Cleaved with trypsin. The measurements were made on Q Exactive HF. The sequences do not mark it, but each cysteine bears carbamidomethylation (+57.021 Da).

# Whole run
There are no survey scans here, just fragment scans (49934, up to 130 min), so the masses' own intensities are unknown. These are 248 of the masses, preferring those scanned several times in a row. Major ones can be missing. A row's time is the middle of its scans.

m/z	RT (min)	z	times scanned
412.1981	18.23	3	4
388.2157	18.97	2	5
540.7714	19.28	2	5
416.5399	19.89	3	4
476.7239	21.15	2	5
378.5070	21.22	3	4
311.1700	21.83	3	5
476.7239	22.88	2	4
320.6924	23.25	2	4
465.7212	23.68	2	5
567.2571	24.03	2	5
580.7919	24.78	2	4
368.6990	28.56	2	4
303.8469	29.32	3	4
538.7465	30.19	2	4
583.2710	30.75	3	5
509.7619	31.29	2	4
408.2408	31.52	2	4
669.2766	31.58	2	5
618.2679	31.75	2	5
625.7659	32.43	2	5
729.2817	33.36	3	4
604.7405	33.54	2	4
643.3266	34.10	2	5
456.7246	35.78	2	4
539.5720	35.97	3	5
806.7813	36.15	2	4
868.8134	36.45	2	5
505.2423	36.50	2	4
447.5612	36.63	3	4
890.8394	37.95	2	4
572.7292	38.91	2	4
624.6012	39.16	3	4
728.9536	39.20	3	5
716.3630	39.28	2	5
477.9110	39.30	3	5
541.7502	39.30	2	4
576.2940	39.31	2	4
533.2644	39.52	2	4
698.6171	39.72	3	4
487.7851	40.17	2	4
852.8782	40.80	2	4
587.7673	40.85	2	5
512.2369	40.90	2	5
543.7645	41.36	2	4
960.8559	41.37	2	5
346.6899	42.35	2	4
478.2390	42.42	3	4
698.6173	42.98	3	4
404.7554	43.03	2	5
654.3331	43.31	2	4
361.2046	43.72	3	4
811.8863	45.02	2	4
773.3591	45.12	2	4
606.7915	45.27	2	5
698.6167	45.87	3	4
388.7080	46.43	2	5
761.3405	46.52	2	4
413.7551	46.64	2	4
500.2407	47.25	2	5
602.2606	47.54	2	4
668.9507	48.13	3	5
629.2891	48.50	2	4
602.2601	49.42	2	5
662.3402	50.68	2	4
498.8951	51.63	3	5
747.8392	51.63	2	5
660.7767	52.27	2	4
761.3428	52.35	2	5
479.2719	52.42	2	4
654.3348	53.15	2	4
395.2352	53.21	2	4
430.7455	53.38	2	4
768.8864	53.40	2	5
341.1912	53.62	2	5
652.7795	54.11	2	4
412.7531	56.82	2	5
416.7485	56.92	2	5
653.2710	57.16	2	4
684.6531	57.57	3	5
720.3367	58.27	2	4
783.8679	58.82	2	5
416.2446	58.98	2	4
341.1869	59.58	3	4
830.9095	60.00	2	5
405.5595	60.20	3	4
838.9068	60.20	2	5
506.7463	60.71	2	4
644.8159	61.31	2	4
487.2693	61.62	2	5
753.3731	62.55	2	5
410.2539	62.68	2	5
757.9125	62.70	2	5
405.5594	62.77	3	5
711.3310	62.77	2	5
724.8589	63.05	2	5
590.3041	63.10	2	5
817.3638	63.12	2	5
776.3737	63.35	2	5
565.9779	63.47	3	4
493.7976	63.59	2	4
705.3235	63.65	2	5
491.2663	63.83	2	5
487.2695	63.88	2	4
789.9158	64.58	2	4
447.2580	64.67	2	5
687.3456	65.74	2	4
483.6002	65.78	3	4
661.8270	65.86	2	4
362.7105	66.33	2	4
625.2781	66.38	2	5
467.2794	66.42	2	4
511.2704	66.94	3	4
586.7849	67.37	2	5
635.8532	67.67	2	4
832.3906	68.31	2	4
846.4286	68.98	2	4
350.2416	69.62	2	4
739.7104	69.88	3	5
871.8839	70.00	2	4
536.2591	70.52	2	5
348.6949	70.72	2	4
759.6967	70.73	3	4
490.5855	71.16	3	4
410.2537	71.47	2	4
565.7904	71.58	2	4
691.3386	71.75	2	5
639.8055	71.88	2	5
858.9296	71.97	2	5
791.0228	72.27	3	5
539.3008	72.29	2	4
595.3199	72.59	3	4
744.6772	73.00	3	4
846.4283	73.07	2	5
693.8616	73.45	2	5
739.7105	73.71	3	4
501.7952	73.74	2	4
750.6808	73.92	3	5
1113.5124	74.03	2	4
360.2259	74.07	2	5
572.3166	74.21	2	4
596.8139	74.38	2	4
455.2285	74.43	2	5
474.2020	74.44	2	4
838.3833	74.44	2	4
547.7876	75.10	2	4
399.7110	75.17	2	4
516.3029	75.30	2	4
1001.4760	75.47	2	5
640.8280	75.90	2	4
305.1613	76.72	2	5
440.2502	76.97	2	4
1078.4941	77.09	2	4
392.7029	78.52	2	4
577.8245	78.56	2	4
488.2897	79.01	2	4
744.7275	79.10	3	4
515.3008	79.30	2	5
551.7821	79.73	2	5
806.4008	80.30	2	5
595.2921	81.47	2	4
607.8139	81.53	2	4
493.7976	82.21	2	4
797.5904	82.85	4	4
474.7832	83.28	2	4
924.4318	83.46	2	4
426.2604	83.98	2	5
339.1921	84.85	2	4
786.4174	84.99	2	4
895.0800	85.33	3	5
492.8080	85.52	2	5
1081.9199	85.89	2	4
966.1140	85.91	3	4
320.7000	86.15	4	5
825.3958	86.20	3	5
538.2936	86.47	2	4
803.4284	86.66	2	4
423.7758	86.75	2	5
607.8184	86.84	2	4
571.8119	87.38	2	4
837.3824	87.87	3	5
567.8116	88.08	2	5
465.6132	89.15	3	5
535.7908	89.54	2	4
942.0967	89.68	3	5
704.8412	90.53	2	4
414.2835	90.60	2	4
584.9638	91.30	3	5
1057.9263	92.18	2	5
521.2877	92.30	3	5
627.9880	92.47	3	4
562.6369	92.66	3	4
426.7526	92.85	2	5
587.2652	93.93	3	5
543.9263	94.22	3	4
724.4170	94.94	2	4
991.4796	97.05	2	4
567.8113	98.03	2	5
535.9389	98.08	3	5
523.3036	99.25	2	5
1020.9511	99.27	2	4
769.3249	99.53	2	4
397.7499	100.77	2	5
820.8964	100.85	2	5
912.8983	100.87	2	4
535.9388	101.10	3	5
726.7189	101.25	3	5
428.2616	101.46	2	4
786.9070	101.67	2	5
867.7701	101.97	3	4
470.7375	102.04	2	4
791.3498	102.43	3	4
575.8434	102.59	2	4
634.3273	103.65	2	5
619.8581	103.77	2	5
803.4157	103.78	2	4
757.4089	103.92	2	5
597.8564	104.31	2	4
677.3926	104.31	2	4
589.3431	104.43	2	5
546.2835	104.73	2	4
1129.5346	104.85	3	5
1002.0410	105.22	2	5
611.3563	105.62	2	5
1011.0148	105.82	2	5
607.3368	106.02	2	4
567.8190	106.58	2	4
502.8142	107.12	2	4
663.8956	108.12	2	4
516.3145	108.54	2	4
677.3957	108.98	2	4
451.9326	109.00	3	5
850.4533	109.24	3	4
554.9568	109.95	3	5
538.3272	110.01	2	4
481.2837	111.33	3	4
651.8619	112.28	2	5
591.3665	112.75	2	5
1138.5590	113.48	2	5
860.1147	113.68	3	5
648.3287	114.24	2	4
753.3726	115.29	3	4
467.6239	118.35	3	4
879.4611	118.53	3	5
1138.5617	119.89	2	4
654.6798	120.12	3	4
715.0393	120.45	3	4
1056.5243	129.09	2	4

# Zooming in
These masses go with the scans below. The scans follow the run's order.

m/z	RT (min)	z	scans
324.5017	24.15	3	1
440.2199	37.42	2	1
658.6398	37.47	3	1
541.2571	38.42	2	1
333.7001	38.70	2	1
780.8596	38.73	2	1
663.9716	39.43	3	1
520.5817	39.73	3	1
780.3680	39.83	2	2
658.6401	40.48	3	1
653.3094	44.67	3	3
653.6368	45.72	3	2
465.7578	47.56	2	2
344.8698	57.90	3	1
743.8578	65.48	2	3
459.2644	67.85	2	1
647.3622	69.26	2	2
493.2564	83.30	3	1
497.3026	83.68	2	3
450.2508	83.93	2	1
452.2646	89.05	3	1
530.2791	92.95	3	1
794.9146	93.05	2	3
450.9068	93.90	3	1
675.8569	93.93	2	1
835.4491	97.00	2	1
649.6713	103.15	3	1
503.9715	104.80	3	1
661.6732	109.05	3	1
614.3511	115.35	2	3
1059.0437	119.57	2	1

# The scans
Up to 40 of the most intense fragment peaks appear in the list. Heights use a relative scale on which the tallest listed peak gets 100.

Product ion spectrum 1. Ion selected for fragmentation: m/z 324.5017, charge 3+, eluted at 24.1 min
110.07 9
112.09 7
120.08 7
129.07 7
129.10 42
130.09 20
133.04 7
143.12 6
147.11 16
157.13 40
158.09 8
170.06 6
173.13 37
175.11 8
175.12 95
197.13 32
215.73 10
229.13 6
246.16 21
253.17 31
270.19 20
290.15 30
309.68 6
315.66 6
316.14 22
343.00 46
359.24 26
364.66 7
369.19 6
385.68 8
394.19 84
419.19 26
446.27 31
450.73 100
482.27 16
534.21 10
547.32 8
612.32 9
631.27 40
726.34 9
Best match: ALRPDEDR
Certainty: 99%
Identified fragments:
112.09  R-NH3 immonium
157.13  a2
158.09  y1-NH3
175.12  y1
270.19  internal LR
290.15  y2
316.14  y5++
369.19  internal RPD
385.68  y6-NH3++
394.19  y6++
419.19  y3
450.73  y7++
482.27  internal LRPD
534.21  y4
631.27  y5

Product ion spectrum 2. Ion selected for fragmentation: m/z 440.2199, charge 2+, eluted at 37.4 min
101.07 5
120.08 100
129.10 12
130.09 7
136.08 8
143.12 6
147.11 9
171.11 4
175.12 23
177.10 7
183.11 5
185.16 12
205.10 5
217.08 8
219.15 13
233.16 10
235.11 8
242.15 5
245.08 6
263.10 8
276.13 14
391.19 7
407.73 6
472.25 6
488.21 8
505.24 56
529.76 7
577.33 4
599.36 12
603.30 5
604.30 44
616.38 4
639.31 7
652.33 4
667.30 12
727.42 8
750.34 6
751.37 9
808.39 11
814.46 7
Best match: AGFVNTDR
Certainty: 99%
Identified fragments:
101.07  a2
120.08  F immonium
175.12  y1
177.10  internal GF-CO
205.10  internal GF
217.08  internal TD
276.13  b3
391.19  y3
488.21  y4-NH3
505.24  y4
604.30  y5
751.37  y6
808.39  y7

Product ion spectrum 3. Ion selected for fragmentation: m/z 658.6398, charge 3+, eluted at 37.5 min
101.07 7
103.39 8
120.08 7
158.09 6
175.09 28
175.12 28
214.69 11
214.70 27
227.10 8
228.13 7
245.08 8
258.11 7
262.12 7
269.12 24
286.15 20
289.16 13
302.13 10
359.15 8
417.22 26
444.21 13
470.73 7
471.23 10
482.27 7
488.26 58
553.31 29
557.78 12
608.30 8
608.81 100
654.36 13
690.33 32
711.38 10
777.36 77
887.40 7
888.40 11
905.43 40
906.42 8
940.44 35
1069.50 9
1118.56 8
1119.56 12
Best match: ERPVATGNDEQSW(ox)AQNR
Certainty: 90%
Identified fragments:
101.07  Q immonium
158.09  y1-NH3
175.12  y1
245.08  internal DE
258.11  internal EQ
269.12  b2-NH3
286.15  b2
289.16  y2
417.22  y3
444.21  y7-H2O++
470.73  b9++
471.23  y4-NH3
482.27  b4
488.26  y4
553.31  b5
654.36  b6
690.33  y5
711.38  b7
777.36  y6
888.40  y7-NH3
905.43  y7
940.44  b9
1069.50  b10

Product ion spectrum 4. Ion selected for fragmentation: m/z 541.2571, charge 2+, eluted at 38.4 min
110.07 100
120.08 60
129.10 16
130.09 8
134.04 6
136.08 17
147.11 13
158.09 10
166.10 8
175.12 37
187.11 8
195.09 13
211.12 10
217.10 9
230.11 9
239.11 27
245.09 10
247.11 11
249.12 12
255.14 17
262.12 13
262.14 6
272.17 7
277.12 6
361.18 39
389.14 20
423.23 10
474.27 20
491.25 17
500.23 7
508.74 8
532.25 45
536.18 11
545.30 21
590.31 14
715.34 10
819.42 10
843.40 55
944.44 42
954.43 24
Best match: HTGAYETFR
Certainty: 99%
Identified fragments:
110.07  H immonium
120.08  F immonium
136.08  Y immonium
158.09  y1-NH3
175.12  y1
211.12  a2
230.11  internal TGA
239.11  b2
249.12  internal TF
423.23  y3
532.25  precursor-H2O++
715.34  y5
843.40  y7
944.44  y8

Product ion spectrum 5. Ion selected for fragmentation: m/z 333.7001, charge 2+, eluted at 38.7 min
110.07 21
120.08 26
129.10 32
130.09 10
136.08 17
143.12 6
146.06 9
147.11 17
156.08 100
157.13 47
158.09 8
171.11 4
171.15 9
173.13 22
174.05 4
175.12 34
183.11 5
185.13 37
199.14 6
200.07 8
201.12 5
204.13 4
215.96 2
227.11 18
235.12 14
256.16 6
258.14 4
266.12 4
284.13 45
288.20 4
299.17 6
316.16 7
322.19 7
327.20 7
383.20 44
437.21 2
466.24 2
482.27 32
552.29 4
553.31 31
Best match: IAVVGAH
Certainty: 95%
Identified fragments:
110.07  H immonium
143.12  internal AV-CO
156.08  y1
157.13  a2
171.11  internal AV
171.15  internal VV-CO
185.13  b2
199.14  internal VV
227.11  y2
256.16  internal VVG
266.12  y3-H2O
284.13  y3
327.20  internal AVVG
383.20  y4
482.27  y5
553.31  y6

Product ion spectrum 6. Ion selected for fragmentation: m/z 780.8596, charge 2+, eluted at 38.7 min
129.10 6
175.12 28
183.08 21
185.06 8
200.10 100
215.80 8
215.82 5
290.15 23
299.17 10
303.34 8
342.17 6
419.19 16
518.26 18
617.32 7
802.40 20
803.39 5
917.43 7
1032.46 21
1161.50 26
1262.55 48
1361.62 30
Best match: AQVTEDDGQVVEN(deam)R
Certainty: 99%
Identified fragments:
175.12  y1
183.08  b2-NH3
200.10  b2
290.15  y2
299.17  b3
419.19  y3
518.26  y4
617.32  y5
802.40  y7
917.43  y8
1032.46  y9
1161.50  y10
1262.55  y11
1361.62  y12

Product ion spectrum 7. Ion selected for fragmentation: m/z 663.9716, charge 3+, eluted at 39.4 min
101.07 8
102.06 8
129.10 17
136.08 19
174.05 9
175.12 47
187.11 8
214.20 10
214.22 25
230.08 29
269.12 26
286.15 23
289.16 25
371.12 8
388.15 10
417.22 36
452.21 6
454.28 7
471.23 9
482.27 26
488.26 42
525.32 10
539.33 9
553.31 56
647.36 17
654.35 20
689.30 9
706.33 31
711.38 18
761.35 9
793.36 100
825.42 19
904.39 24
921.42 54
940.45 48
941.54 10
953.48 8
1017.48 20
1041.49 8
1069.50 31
Compared with scan 3, the neutral mass is about 16.00 Da heavier. Shared peaks include that scan's b6, b7, b9, b10, y1, y2, y3 and y4. Moved by the same mass: that scan's y5 to 706.33, y6 to 793.36, y7 to 921.42.
Best match: ERPVATGNDEQSW(diox)AQNR
Certainty: 90%
Identified fragments:
101.07  Q immonium
102.06  a1
175.12  y1
269.12  b2-NH3
286.15  b2
289.16  y2
388.15  internal TGND
417.22  y3
452.21  y7-H2O++
454.28  a4
471.23  y4-NH3
482.27  b4
488.26  y4
525.32  a5
553.31  b5
654.35  b6
689.30  y5-NH3
706.33  y5
711.38  b7
793.36  y6
825.42  b8
904.39  y7-NH3
921.42  y7
940.45  b9
1041.49  a10
1069.50  b10

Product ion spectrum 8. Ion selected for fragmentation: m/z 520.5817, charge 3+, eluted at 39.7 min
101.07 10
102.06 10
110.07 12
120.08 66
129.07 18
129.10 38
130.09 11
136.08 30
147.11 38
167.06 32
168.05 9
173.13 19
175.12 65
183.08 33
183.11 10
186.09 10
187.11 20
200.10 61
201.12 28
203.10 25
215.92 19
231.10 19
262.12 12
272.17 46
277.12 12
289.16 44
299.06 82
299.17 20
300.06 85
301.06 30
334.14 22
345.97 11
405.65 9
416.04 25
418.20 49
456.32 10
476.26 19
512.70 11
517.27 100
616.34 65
Compared with scan 6, this peptide measures about 0.98 Da lighter. The peaks in common include scan 6's b2, b3 and y1. Moved by the same mass: that scan's y2 to 289.16, y3 to 418.20, y4 to 517.27, y5 to 616.34.
Best match: AQVTEDDGQVVENR
Certainty: 99%
Identified fragments:
101.07  Q immonium
102.06  E immonium
175.12  y1
183.08  b2-NH3
200.10  b2
289.16  y2
299.17  b3
418.20  y3
517.27  y4
616.34  y5

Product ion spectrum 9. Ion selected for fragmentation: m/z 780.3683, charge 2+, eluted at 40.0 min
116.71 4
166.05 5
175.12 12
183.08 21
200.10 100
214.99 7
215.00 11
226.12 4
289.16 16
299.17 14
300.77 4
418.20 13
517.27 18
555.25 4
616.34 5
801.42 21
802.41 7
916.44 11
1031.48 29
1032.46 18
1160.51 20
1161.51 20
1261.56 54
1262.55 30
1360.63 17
The same neutral mass as scan 8, at another charge and at about the same time. Shared peaks include that scan's b2, b3, y1, y2, y3, y4 and y5.
Best match: AQVTEDDGQVVENR
Certainty: 99%
Identified fragments:
175.12  y1
183.08  b2-NH3
200.10  b2
289.16  y2
299.17  b3
418.20  y3
517.27  y4
616.34  y5
801.42  y7
916.44  y8
1031.48  y9
1160.51  y10
1161.51  y10 M+1
1261.56  y11
1360.63  y12

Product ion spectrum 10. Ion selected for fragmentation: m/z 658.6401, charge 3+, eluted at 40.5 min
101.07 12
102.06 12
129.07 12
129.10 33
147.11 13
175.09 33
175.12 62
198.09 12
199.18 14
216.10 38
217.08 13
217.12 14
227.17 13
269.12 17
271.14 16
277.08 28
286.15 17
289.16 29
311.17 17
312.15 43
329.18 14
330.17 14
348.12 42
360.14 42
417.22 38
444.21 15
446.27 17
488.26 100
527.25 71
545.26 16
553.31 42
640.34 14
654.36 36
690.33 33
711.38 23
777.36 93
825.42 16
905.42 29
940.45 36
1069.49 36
Same precursor as scan 3, but 3 min later. Recurring here: that scan's b10, y1, y2, y3, y4, y5, y6 and y7.
Best match: ERPVATGNDEQSW(ox)AQNR
Certainty: 90%
Identified fragments:
101.07  Q immonium
102.06  a1
175.12  y1
198.09  internal QS-H2O
216.10  internal QS
269.12  b2-NH3
286.15  b2
289.16  y2
329.18  internal VATG
417.22  y3
444.21  y7-H2O++
488.26  y4
553.31  b5
654.36  b6
690.33  y5
711.38  b7
777.36  y6
825.42  b8
905.42  y7
940.45  b9
1069.49  b10

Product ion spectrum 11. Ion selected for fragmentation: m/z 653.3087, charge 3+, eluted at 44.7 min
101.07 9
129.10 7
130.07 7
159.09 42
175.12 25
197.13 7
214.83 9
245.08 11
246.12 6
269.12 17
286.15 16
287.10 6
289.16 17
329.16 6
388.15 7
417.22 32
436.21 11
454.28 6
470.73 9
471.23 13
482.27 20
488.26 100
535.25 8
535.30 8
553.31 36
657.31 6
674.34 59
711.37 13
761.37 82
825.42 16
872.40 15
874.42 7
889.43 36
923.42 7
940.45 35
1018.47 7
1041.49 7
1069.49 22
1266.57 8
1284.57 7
Relative to scan 3, this peptide measures about 15.99 Da lighter. Recurring here: scan 3's b7, b9, b9++, b10, y1, y2, y3 and y4. Moved by the same mass: that scan's y5 to 674.34, y6 to 761.37, y7 to 889.43.
Best match: ERPVATGNDEQSWAQNR
Certainty: 99%
Identified fragments:
101.07  Q immonium
159.09  W immonium
175.12  y1
197.13  internal PV
245.08  internal DE
269.12  b2-NH3
286.15  b2
287.10  internal GND
289.16  y2
329.16  y5-NH3++
388.15  internal TGND
417.22  y3
436.21  y7-H2O++
454.28  a4
470.73  b9++
471.23  y4-NH3
482.27  b4
488.26  y4
535.25  b10++
535.30  b5-H2O
553.31  b5
657.31  y5-NH3
674.34  y5
711.37  b7
761.37  y6
825.42  b8
872.40  y7-NH3
889.43  y7
923.42  b9-NH3
940.45  b9
1018.47  y8
1041.49  a10
1069.49  b10
1266.57  b12-H2O
1284.57  b12

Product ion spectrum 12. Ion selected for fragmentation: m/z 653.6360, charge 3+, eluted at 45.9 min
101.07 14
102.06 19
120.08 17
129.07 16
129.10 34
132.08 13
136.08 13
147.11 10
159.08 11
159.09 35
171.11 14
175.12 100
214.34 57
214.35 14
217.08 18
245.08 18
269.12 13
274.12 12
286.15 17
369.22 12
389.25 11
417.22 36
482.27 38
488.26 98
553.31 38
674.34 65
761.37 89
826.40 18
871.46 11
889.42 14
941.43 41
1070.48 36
Compared with scan 11, the neutral mass is about 0.98 Da heavier. Recurring here: scan 11's b4, b5, y1, y3, y4, y5, y6 and y7. Shifted by that mass: that scan's b8 to 826.40, b9 to 941.43, b10 to 1070.48.
Best match: ERPVATGN(deam)DEQSWAQNR
Certainty: 95%
Identified fragments:
101.07  Q immonium
102.06  a1
159.08  internal TG
159.09  W immonium
171.11  internal VA
175.12  y1
217.08  internal DE-CO
245.08  internal DE
269.12  b2-NH3
274.12  internal SW
286.15  b2
417.22  y3
482.27  b4
488.26  y4
553.31  b5
674.34  y5
761.37  y6
826.40  b8
889.42  y7
941.43  b9
1070.48  b10

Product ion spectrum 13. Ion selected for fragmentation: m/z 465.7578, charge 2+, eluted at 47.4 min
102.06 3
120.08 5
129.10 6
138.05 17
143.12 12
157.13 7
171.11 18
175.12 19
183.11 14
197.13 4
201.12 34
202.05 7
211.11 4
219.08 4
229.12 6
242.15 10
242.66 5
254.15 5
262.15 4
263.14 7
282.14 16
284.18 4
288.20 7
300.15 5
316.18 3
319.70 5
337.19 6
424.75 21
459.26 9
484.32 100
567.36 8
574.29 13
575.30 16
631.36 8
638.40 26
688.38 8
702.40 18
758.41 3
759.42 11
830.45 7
Best match: EVAM(ox)PVLR
Certainty: 99%
Identified fragments:
102.06  a1
143.12  internal VA-CO
171.11  internal VA
175.12  y1
197.13  internal PV
201.12  a2
211.11  b2-H2O
219.08  internal AM(ox)
229.12  b2
242.66  y4++
282.14  b3-H2O
284.18  y5-CH4SO++
288.20  y2
300.15  b3
316.18  y5++
484.32  y4
567.36  y5-CH4SO
631.36  y5
638.40  y6-CH4SO
702.40  y6

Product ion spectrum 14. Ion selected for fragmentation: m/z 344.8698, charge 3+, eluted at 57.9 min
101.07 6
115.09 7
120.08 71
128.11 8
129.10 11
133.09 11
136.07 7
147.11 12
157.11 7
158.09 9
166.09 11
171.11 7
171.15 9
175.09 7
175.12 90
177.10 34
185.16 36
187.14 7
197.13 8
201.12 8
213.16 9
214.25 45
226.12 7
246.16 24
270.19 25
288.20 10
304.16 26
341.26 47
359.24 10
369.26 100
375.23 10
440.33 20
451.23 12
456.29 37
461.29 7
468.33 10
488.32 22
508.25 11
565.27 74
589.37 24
Best match: RLVVGGFER
Certainty: 99%
Identified fragments:
120.08  F immonium
157.11  y1-H2O
158.09  y1-NH3
175.12  y1
185.16  internal LV-CO
213.16  internal LV
226.12  y3++
270.19  b2
304.16  y2
341.26  a3
369.26  b3
440.33  a4
451.23  y3
468.33  b4
508.25  y4
565.27  y5

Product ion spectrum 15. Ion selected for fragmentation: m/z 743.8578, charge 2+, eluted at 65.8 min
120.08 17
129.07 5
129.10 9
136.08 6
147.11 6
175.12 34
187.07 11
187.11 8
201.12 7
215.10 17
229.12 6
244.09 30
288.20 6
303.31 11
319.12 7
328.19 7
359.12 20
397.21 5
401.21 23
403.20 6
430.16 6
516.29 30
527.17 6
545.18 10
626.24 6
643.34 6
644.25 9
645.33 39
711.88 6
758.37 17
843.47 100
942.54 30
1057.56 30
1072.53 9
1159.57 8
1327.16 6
Best match: ADDQDVVVELNNR
Certainty: 99%
Identified fragments:
175.12  y1
187.07  b2
187.11  internal DV-CO
201.12  internal VE-CO
215.10  internal DV
229.12  internal VE
244.09  internal DQ
328.19  internal VVE
359.12  internal DDQ
403.20  y3
430.16  b4
516.29  y4
527.17  b5-H2O
545.18  b5
626.24  b6-H2O
644.25  b6
645.33  y5
843.47  y7
942.54  y8
1057.56  y9

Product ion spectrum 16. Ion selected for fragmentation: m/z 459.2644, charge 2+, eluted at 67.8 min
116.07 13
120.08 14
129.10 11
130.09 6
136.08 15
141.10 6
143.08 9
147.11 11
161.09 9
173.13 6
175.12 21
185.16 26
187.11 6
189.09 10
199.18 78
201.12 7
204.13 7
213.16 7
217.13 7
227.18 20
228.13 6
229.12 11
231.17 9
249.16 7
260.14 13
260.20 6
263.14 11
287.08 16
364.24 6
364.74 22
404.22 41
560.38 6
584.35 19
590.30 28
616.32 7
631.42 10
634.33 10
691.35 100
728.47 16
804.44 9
Best match: LITWGATR
Certainty: 99%
Identified fragments:
175.12  y1
199.18  a2
227.18  b2
404.22  y4
590.30  y5
691.35  y6
804.44  y7

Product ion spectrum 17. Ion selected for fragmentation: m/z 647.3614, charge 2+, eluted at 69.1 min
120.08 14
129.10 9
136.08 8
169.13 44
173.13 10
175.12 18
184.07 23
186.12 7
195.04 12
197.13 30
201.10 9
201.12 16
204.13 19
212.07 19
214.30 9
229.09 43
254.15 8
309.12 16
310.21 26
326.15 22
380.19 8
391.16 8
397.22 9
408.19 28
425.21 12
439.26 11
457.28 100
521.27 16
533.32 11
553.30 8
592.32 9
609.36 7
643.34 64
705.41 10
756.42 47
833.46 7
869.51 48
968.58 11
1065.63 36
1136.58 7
Best match: NNPVLIGEPGVGK
Certainty: 99%
Identified fragments:
129.10  y1-H2O
169.13  internal PV-CO
186.12  y2-H2O
197.13  internal PV
201.10  a2
204.13  y2
212.07  b2-NH3
229.09  b2
254.15  internal PGV
309.12  b3-NH3
310.21  internal PVL
326.15  b3
397.22  a4
408.19  b4-NH3
425.21  b4
457.28  y5
521.27  b5-NH3
533.32  y11++
609.36  internal PVLIGE
643.34  y7
756.42  y8
869.51  y9
968.58  y10
1065.63  y11

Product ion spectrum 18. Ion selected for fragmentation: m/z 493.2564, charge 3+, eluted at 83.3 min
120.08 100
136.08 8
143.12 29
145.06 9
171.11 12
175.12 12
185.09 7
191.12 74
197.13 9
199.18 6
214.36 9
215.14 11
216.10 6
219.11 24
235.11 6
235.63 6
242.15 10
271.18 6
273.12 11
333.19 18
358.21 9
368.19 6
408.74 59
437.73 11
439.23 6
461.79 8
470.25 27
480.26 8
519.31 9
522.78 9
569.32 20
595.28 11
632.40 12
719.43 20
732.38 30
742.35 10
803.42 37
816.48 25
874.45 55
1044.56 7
Best match: AFSGAGLAAYVHGTR
Certainty: 99%
Identified fragments:
120.08  F immonium
136.08  Y immonium
143.12  internal GL-CO
145.06  internal SG
171.11  internal GL
175.12  y1
191.12  a2
216.10  internal SGA
219.11  b2
235.11  internal FS
235.63  y4++
242.15  internal AGL
273.12  internal SGAG
333.19  y3
437.73  y8++
470.25  y4
522.78  y10++
569.32  y5
732.38  y6
803.42  y7
874.45  y8
1044.56  y10

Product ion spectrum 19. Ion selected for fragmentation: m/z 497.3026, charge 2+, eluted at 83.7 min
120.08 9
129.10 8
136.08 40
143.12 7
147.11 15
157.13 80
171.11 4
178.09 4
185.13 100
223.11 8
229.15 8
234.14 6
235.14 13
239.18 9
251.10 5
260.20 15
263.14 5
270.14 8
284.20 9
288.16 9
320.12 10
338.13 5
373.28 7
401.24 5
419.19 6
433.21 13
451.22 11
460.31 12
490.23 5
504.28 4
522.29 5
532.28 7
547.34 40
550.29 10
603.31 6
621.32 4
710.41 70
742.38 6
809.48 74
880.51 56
Best match: IAVYSSLIK
Certainty: 99%
Identified fragments:
129.10  y1-H2O
136.08  Y immonium
143.12  internal AV-CO
147.11  y1
157.13  a2
171.11  internal AV
185.13  b2
223.11  internal YS-CO
235.14  internal VY-CO
251.10  internal YS
260.20  y2
263.14  internal VY
270.14  internal SSL-H2O
284.20  b3
288.16  internal SSL
320.12  internal YSS-H2O
338.13  internal YSS
373.28  y3
401.24  internal SSLI
451.22  internal YSSL
460.31  y4
547.34  y5
603.31  b6-H2O
621.32  b6
710.41  y6
809.48  y7
880.51  y8

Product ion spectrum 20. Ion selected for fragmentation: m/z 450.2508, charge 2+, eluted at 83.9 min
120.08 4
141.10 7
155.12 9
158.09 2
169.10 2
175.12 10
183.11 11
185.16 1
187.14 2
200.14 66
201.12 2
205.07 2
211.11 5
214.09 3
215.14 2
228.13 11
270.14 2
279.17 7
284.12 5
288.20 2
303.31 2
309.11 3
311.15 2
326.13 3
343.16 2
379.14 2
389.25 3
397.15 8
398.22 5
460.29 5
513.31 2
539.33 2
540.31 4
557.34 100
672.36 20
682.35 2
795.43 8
Best match: LNDPANKK
Certainty: 95%
Identified fragments:
141.10  internal PA-CO
169.10  internal PA
200.14  a2
211.11  b2-NH3
228.13  b2
279.17  y5++
284.12  internal DPA
326.13  b3-NH3
343.16  b3
389.25  y3
460.29  y4
540.31  y5-NH3
557.34  y5
672.36  y6

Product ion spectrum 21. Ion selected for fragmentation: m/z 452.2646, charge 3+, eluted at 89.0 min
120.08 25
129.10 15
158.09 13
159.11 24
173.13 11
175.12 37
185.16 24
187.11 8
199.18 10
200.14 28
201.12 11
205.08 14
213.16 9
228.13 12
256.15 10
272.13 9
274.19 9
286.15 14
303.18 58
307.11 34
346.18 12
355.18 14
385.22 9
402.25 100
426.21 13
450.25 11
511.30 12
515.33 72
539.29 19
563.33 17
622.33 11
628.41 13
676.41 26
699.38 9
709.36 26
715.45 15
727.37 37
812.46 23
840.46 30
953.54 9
Best match: DRPGITSLIVGAR
Certainty: 99%
Identified fragments:
158.09  y1-NH3
173.13  internal SL-CO
175.12  y1
185.16  internal IV-CO
201.12  internal SL
213.16  internal IV
228.13  internal VGA
272.13  b2
286.15  y3-NH3
303.18  y3
355.18  b7-H2O++
385.22  y4-NH3
402.25  y4
426.21  b4
511.30  a5
515.33  y5
539.29  b5
622.33  b6-H2O
628.41  y6
699.38  a7
709.36  b7-H2O
715.45  y7
727.37  b7
812.46  a8
840.46  b8
953.54  b9

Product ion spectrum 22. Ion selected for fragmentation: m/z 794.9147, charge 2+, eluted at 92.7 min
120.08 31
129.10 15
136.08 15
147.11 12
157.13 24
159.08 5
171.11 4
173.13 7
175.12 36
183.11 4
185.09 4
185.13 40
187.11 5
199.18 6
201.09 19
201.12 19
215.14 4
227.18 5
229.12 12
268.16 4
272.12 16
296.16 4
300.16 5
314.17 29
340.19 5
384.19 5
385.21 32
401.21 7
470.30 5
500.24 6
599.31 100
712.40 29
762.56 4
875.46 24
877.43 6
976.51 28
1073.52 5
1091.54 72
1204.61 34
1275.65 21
Best match: LAEALDTYIPTPER
Certainty: 99%
Identified fragments:
136.08  Y immonium
157.13  a2
175.12  y1
185.13  b2
201.09  internal AE
201.12  internal LD-CO
229.12  internal LD
272.12  internal AEA
296.16  b3-H2O
300.16  internal ALD
314.17  b3
384.19  y3-NH3
385.21  b4
401.21  y3
599.31  y5
712.40  y6
875.46  y7
877.43  b8
976.51  y8
1073.52  y9-H2O
1091.54  y9
1204.61  y10
1275.65  y11

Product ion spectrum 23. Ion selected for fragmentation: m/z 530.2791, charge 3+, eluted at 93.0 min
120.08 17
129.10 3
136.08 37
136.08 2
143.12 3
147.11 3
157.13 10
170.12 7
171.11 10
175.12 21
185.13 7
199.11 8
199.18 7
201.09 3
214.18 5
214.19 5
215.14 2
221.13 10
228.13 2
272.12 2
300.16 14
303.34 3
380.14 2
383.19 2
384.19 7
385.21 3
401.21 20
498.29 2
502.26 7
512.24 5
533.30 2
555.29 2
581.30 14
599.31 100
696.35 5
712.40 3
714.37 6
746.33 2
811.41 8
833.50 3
Same neutral mass as scan 22, at another charge and at about the same time. Recurring here: that scan's b2, b4, y1, y3, y5 and y6.
Best match: LAEALDTYIPTPER
Certainty: 99%
Identified fragments:
136.08  Y immonium
157.13  a2
171.11  internal PT-CO
175.12  y1
185.13  b2
199.11  internal PT
201.09  internal AE
272.12  internal AEA
300.16  y5++
380.14  internal DTY
384.19  y3-NH3
385.21  b4
401.21  y3
498.29  b5
502.26  y4
581.30  y5-H2O
599.31  y5
696.35  b7-H2O
712.40  y6
714.37  b7

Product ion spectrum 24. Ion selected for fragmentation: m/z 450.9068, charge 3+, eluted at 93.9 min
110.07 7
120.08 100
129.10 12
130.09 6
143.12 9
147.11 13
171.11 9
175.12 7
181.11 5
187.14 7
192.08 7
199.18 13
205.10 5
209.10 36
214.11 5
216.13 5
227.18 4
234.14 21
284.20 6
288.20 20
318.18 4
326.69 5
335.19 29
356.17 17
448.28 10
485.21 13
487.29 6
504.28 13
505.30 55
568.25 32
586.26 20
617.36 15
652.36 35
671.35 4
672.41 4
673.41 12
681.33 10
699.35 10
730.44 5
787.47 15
Best match: AHFETLFGLTSK
Certainty: 99%
Identified fragments:
110.07  H immonium
120.08  F immonium
129.10  y1-H2O
130.09  y1-NH3
143.12  internal GL-CO
147.11  y1
171.11  internal GL
181.11  a2
205.10  internal FG
209.10  b2
216.13  y2-H2O
234.14  y2
318.18  internal LFG
326.69  y6++
335.19  y3
356.17  b3
448.28  y4
485.21  b4
487.29  y5-H2O
505.30  y5
568.25  b5-H2O
586.26  b5
652.36  y6
671.35  a6
681.33  b6-H2O
699.35  b6

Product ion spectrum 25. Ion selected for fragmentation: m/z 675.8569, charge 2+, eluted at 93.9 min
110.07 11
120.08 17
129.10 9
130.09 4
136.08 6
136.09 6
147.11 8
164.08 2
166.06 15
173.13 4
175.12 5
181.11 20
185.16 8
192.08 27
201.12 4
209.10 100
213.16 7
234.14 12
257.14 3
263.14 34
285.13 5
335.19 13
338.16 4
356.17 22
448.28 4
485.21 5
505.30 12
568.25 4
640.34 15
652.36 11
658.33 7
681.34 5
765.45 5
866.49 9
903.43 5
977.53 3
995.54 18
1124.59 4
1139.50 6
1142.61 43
The same neutral mass as scan 24, at another charge and at about the same time. The peaks in common include scan 24's b3, b4, y1, y2, y3, y4, y5 and y6.
Best match: AHFETLFGLTSK
Certainty: 99%
Identified fragments:
110.07  H immonium
120.08  F immonium
129.10  y1-H2O
130.09  y1-NH3
147.11  y1
181.11  a2
209.10  b2
234.14  y2
257.14  internal HF-CO
285.13  internal HF
335.19  y3
338.16  b3-H2O
356.17  b3
448.28  y4
485.21  b4
505.30  y5
568.25  b5-H2O
640.34  y11++
652.36  y6
681.34  b6-H2O
765.45  y7
866.49  y8
903.43  b8
977.53  y9-H2O
995.54  y9
1124.59  y10-H2O
1142.61  y10

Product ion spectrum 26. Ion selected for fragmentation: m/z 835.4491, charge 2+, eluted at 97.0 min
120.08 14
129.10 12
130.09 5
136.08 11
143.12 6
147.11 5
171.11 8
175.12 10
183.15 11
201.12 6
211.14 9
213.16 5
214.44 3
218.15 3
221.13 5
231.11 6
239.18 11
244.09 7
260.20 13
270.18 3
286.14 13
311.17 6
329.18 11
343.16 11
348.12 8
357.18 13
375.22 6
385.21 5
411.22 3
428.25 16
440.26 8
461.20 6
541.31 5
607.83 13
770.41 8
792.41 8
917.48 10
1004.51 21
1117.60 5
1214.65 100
Best match: VADGLPLSFTQTPAPR
Certainty: 99%
Identified fragments:
120.08  F immonium
143.12  a2
171.11  b2
175.12  y1
183.15  internal LP-CO
201.12  internal LS
211.14  internal LP
244.09  internal ADG
286.14  b3
343.16  b4
357.18  internal ADGL
440.26  y4
541.31  y5
607.83  y11++
770.41  y7
917.48  y8
1004.51  y9
1117.60  y10
1214.65  y11

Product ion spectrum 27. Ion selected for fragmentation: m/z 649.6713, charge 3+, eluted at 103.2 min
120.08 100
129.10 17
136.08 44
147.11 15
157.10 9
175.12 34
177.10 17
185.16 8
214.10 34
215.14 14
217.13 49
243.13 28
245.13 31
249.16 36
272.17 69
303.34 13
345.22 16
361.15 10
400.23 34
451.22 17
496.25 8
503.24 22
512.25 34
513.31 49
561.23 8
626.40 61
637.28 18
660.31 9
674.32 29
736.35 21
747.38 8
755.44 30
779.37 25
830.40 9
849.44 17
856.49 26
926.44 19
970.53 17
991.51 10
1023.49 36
Best match: VGGM(ox)AEIVGFNTELLQPR
Certainty: 99%
Identified fragments:
120.08  F immonium
129.10  a2
157.10  b2
175.12  y1
215.14  internal EI-CO
243.13  internal EI
272.17  y2
361.15  b4
400.23  y3
513.31  y4
561.23  b6
626.40  y5
674.32  b7
755.44  y6
830.40  b9
856.49  y7
970.53  y8

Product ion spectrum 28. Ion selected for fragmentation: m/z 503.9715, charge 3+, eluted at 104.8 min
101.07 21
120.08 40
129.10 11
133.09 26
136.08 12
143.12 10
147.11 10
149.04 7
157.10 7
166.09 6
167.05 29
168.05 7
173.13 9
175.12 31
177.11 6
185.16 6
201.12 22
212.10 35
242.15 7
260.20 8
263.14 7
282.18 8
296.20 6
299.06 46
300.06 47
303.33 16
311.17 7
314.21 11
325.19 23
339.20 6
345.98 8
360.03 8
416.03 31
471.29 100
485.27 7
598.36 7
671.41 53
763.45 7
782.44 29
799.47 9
Best match: VGQSLLLQSLPNLK
Certainty: 99%
Identified fragments:
101.07  Q immonium
129.10  a2
147.11  y1
157.10  b2
260.20  y2
296.20  internal SLL-H2O
314.21  internal SLL
325.19  internal LPN
471.29  y4
485.27  b5
598.36  b6
671.41  y6
782.44  y7-NH3
799.47  y7

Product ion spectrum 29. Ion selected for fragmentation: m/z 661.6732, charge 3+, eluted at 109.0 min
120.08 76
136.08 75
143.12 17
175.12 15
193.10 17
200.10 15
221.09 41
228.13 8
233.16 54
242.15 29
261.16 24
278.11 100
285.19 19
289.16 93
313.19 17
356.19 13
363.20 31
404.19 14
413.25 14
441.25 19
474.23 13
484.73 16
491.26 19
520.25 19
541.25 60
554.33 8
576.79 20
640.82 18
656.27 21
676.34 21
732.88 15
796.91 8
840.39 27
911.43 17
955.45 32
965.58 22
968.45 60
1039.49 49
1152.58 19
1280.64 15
Best match: YGGLGALAGALAGAAIDHN(deam)NR
Certainty: 95%
Identified fragments:
136.08  Y immonium
175.12  y1
193.10  a2
200.10  internal AGA
221.09  b2
228.13  internal GGL
242.15  internal LGA
278.11  b3
289.16  y2
313.19  internal GALA
404.19  y3
484.73  y9++
520.25  y10++
541.25  y4
576.79  y11++
640.82  y13++
656.27  y5
676.34  y14++
732.88  y15++
796.91  y17++
840.39  y7
911.43  y8
968.45  y9
1039.49  y10
1152.58  y11
1280.64  y13

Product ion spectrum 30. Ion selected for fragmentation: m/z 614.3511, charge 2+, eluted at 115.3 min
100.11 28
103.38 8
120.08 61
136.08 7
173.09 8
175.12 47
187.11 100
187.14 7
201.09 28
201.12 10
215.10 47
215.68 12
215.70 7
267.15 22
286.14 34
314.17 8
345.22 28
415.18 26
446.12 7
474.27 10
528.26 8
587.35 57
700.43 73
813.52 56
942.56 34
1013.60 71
Best match: DVAEILLEGLR
Certainty: 99%
Identified fragments:
173.09  internal AE-CO
175.12  y1
187.11  a2
201.09  internal AE
215.10  b2
286.14  b3
314.17  internal AEI
345.22  y3
415.18  b4
474.27  y4
528.26  b5
587.35  y5
700.43  y6
813.52  y7
942.56  y8
1013.60  y9

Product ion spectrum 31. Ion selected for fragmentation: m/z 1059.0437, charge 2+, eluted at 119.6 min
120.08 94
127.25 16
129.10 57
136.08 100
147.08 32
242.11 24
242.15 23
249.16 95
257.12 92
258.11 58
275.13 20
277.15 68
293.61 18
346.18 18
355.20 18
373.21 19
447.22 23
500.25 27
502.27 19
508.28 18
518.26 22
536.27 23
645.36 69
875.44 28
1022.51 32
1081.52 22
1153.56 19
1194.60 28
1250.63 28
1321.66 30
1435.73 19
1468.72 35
Best match: YLSTALFADLFTEKELQQ
Certainty: 99%
Identified fragments:
120.08  F immonium
136.08  Y immonium
147.08  y1
242.15  internal LQ
249.16  a2
257.12  y2-H2O
258.11  y2-NH3
275.13  y2
277.15  b2
346.18  b3-H2O
373.21  internal LSTA
447.22  b4-H2O
508.28  a5
518.26  b5-H2O
536.27  b5
645.36  y5
875.44  y7
1022.51  y8
1250.63  y10
1321.66  y11
1468.72  y12

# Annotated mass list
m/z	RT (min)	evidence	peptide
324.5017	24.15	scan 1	ALRPDEDR
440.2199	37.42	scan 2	AGFVNTDR
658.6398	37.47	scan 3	ERPVATGNDEQSW(ox)AQNR
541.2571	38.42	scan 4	HTGAYETFR
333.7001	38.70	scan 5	IAVVGAH
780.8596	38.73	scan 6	AQVTEDDGQVVEN(deam)R
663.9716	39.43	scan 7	ERPVATGNDEQSW(diox)AQNR
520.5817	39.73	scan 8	AQVTEDDGQVVENR
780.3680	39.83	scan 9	AQVTEDDGQVVENR
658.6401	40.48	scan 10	ERPVATGNDEQSW(ox)AQNR
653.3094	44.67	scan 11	ERPVATGNDEQSWAQNR
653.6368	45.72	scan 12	ERPVATGN(deam)DEQSWAQNR
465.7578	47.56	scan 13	EVAM(ox)PVLR
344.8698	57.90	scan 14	RLVVGGFER
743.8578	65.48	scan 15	ADDQDVVVELNNR
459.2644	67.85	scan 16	LITWGATR
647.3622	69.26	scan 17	NNPVLIGEPGVGK
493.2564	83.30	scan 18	AFSGAGLAAYVHGTR
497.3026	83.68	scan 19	IAVYSSLIK
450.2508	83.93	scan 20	LNDPANKK
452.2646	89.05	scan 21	DRPGITSLIVGAR
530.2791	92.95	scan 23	LAEALDTYIPTPER
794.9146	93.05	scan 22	LAEALDTYIPTPER
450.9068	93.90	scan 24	AHFETLFGLTSK
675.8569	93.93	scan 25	AHFETLFGLTSK
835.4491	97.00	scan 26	VADGLPLSFTQTPAPR
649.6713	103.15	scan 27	VGGM(ox)AEIVGFNTELLQPR
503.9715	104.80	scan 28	VGQSLLLQSLPNLK
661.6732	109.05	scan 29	YGGLGALAGALAGAAIDHN(deam)NR
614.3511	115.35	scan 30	DVAEILLEGLR
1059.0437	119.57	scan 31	YLSTALFADLFTEKELQQ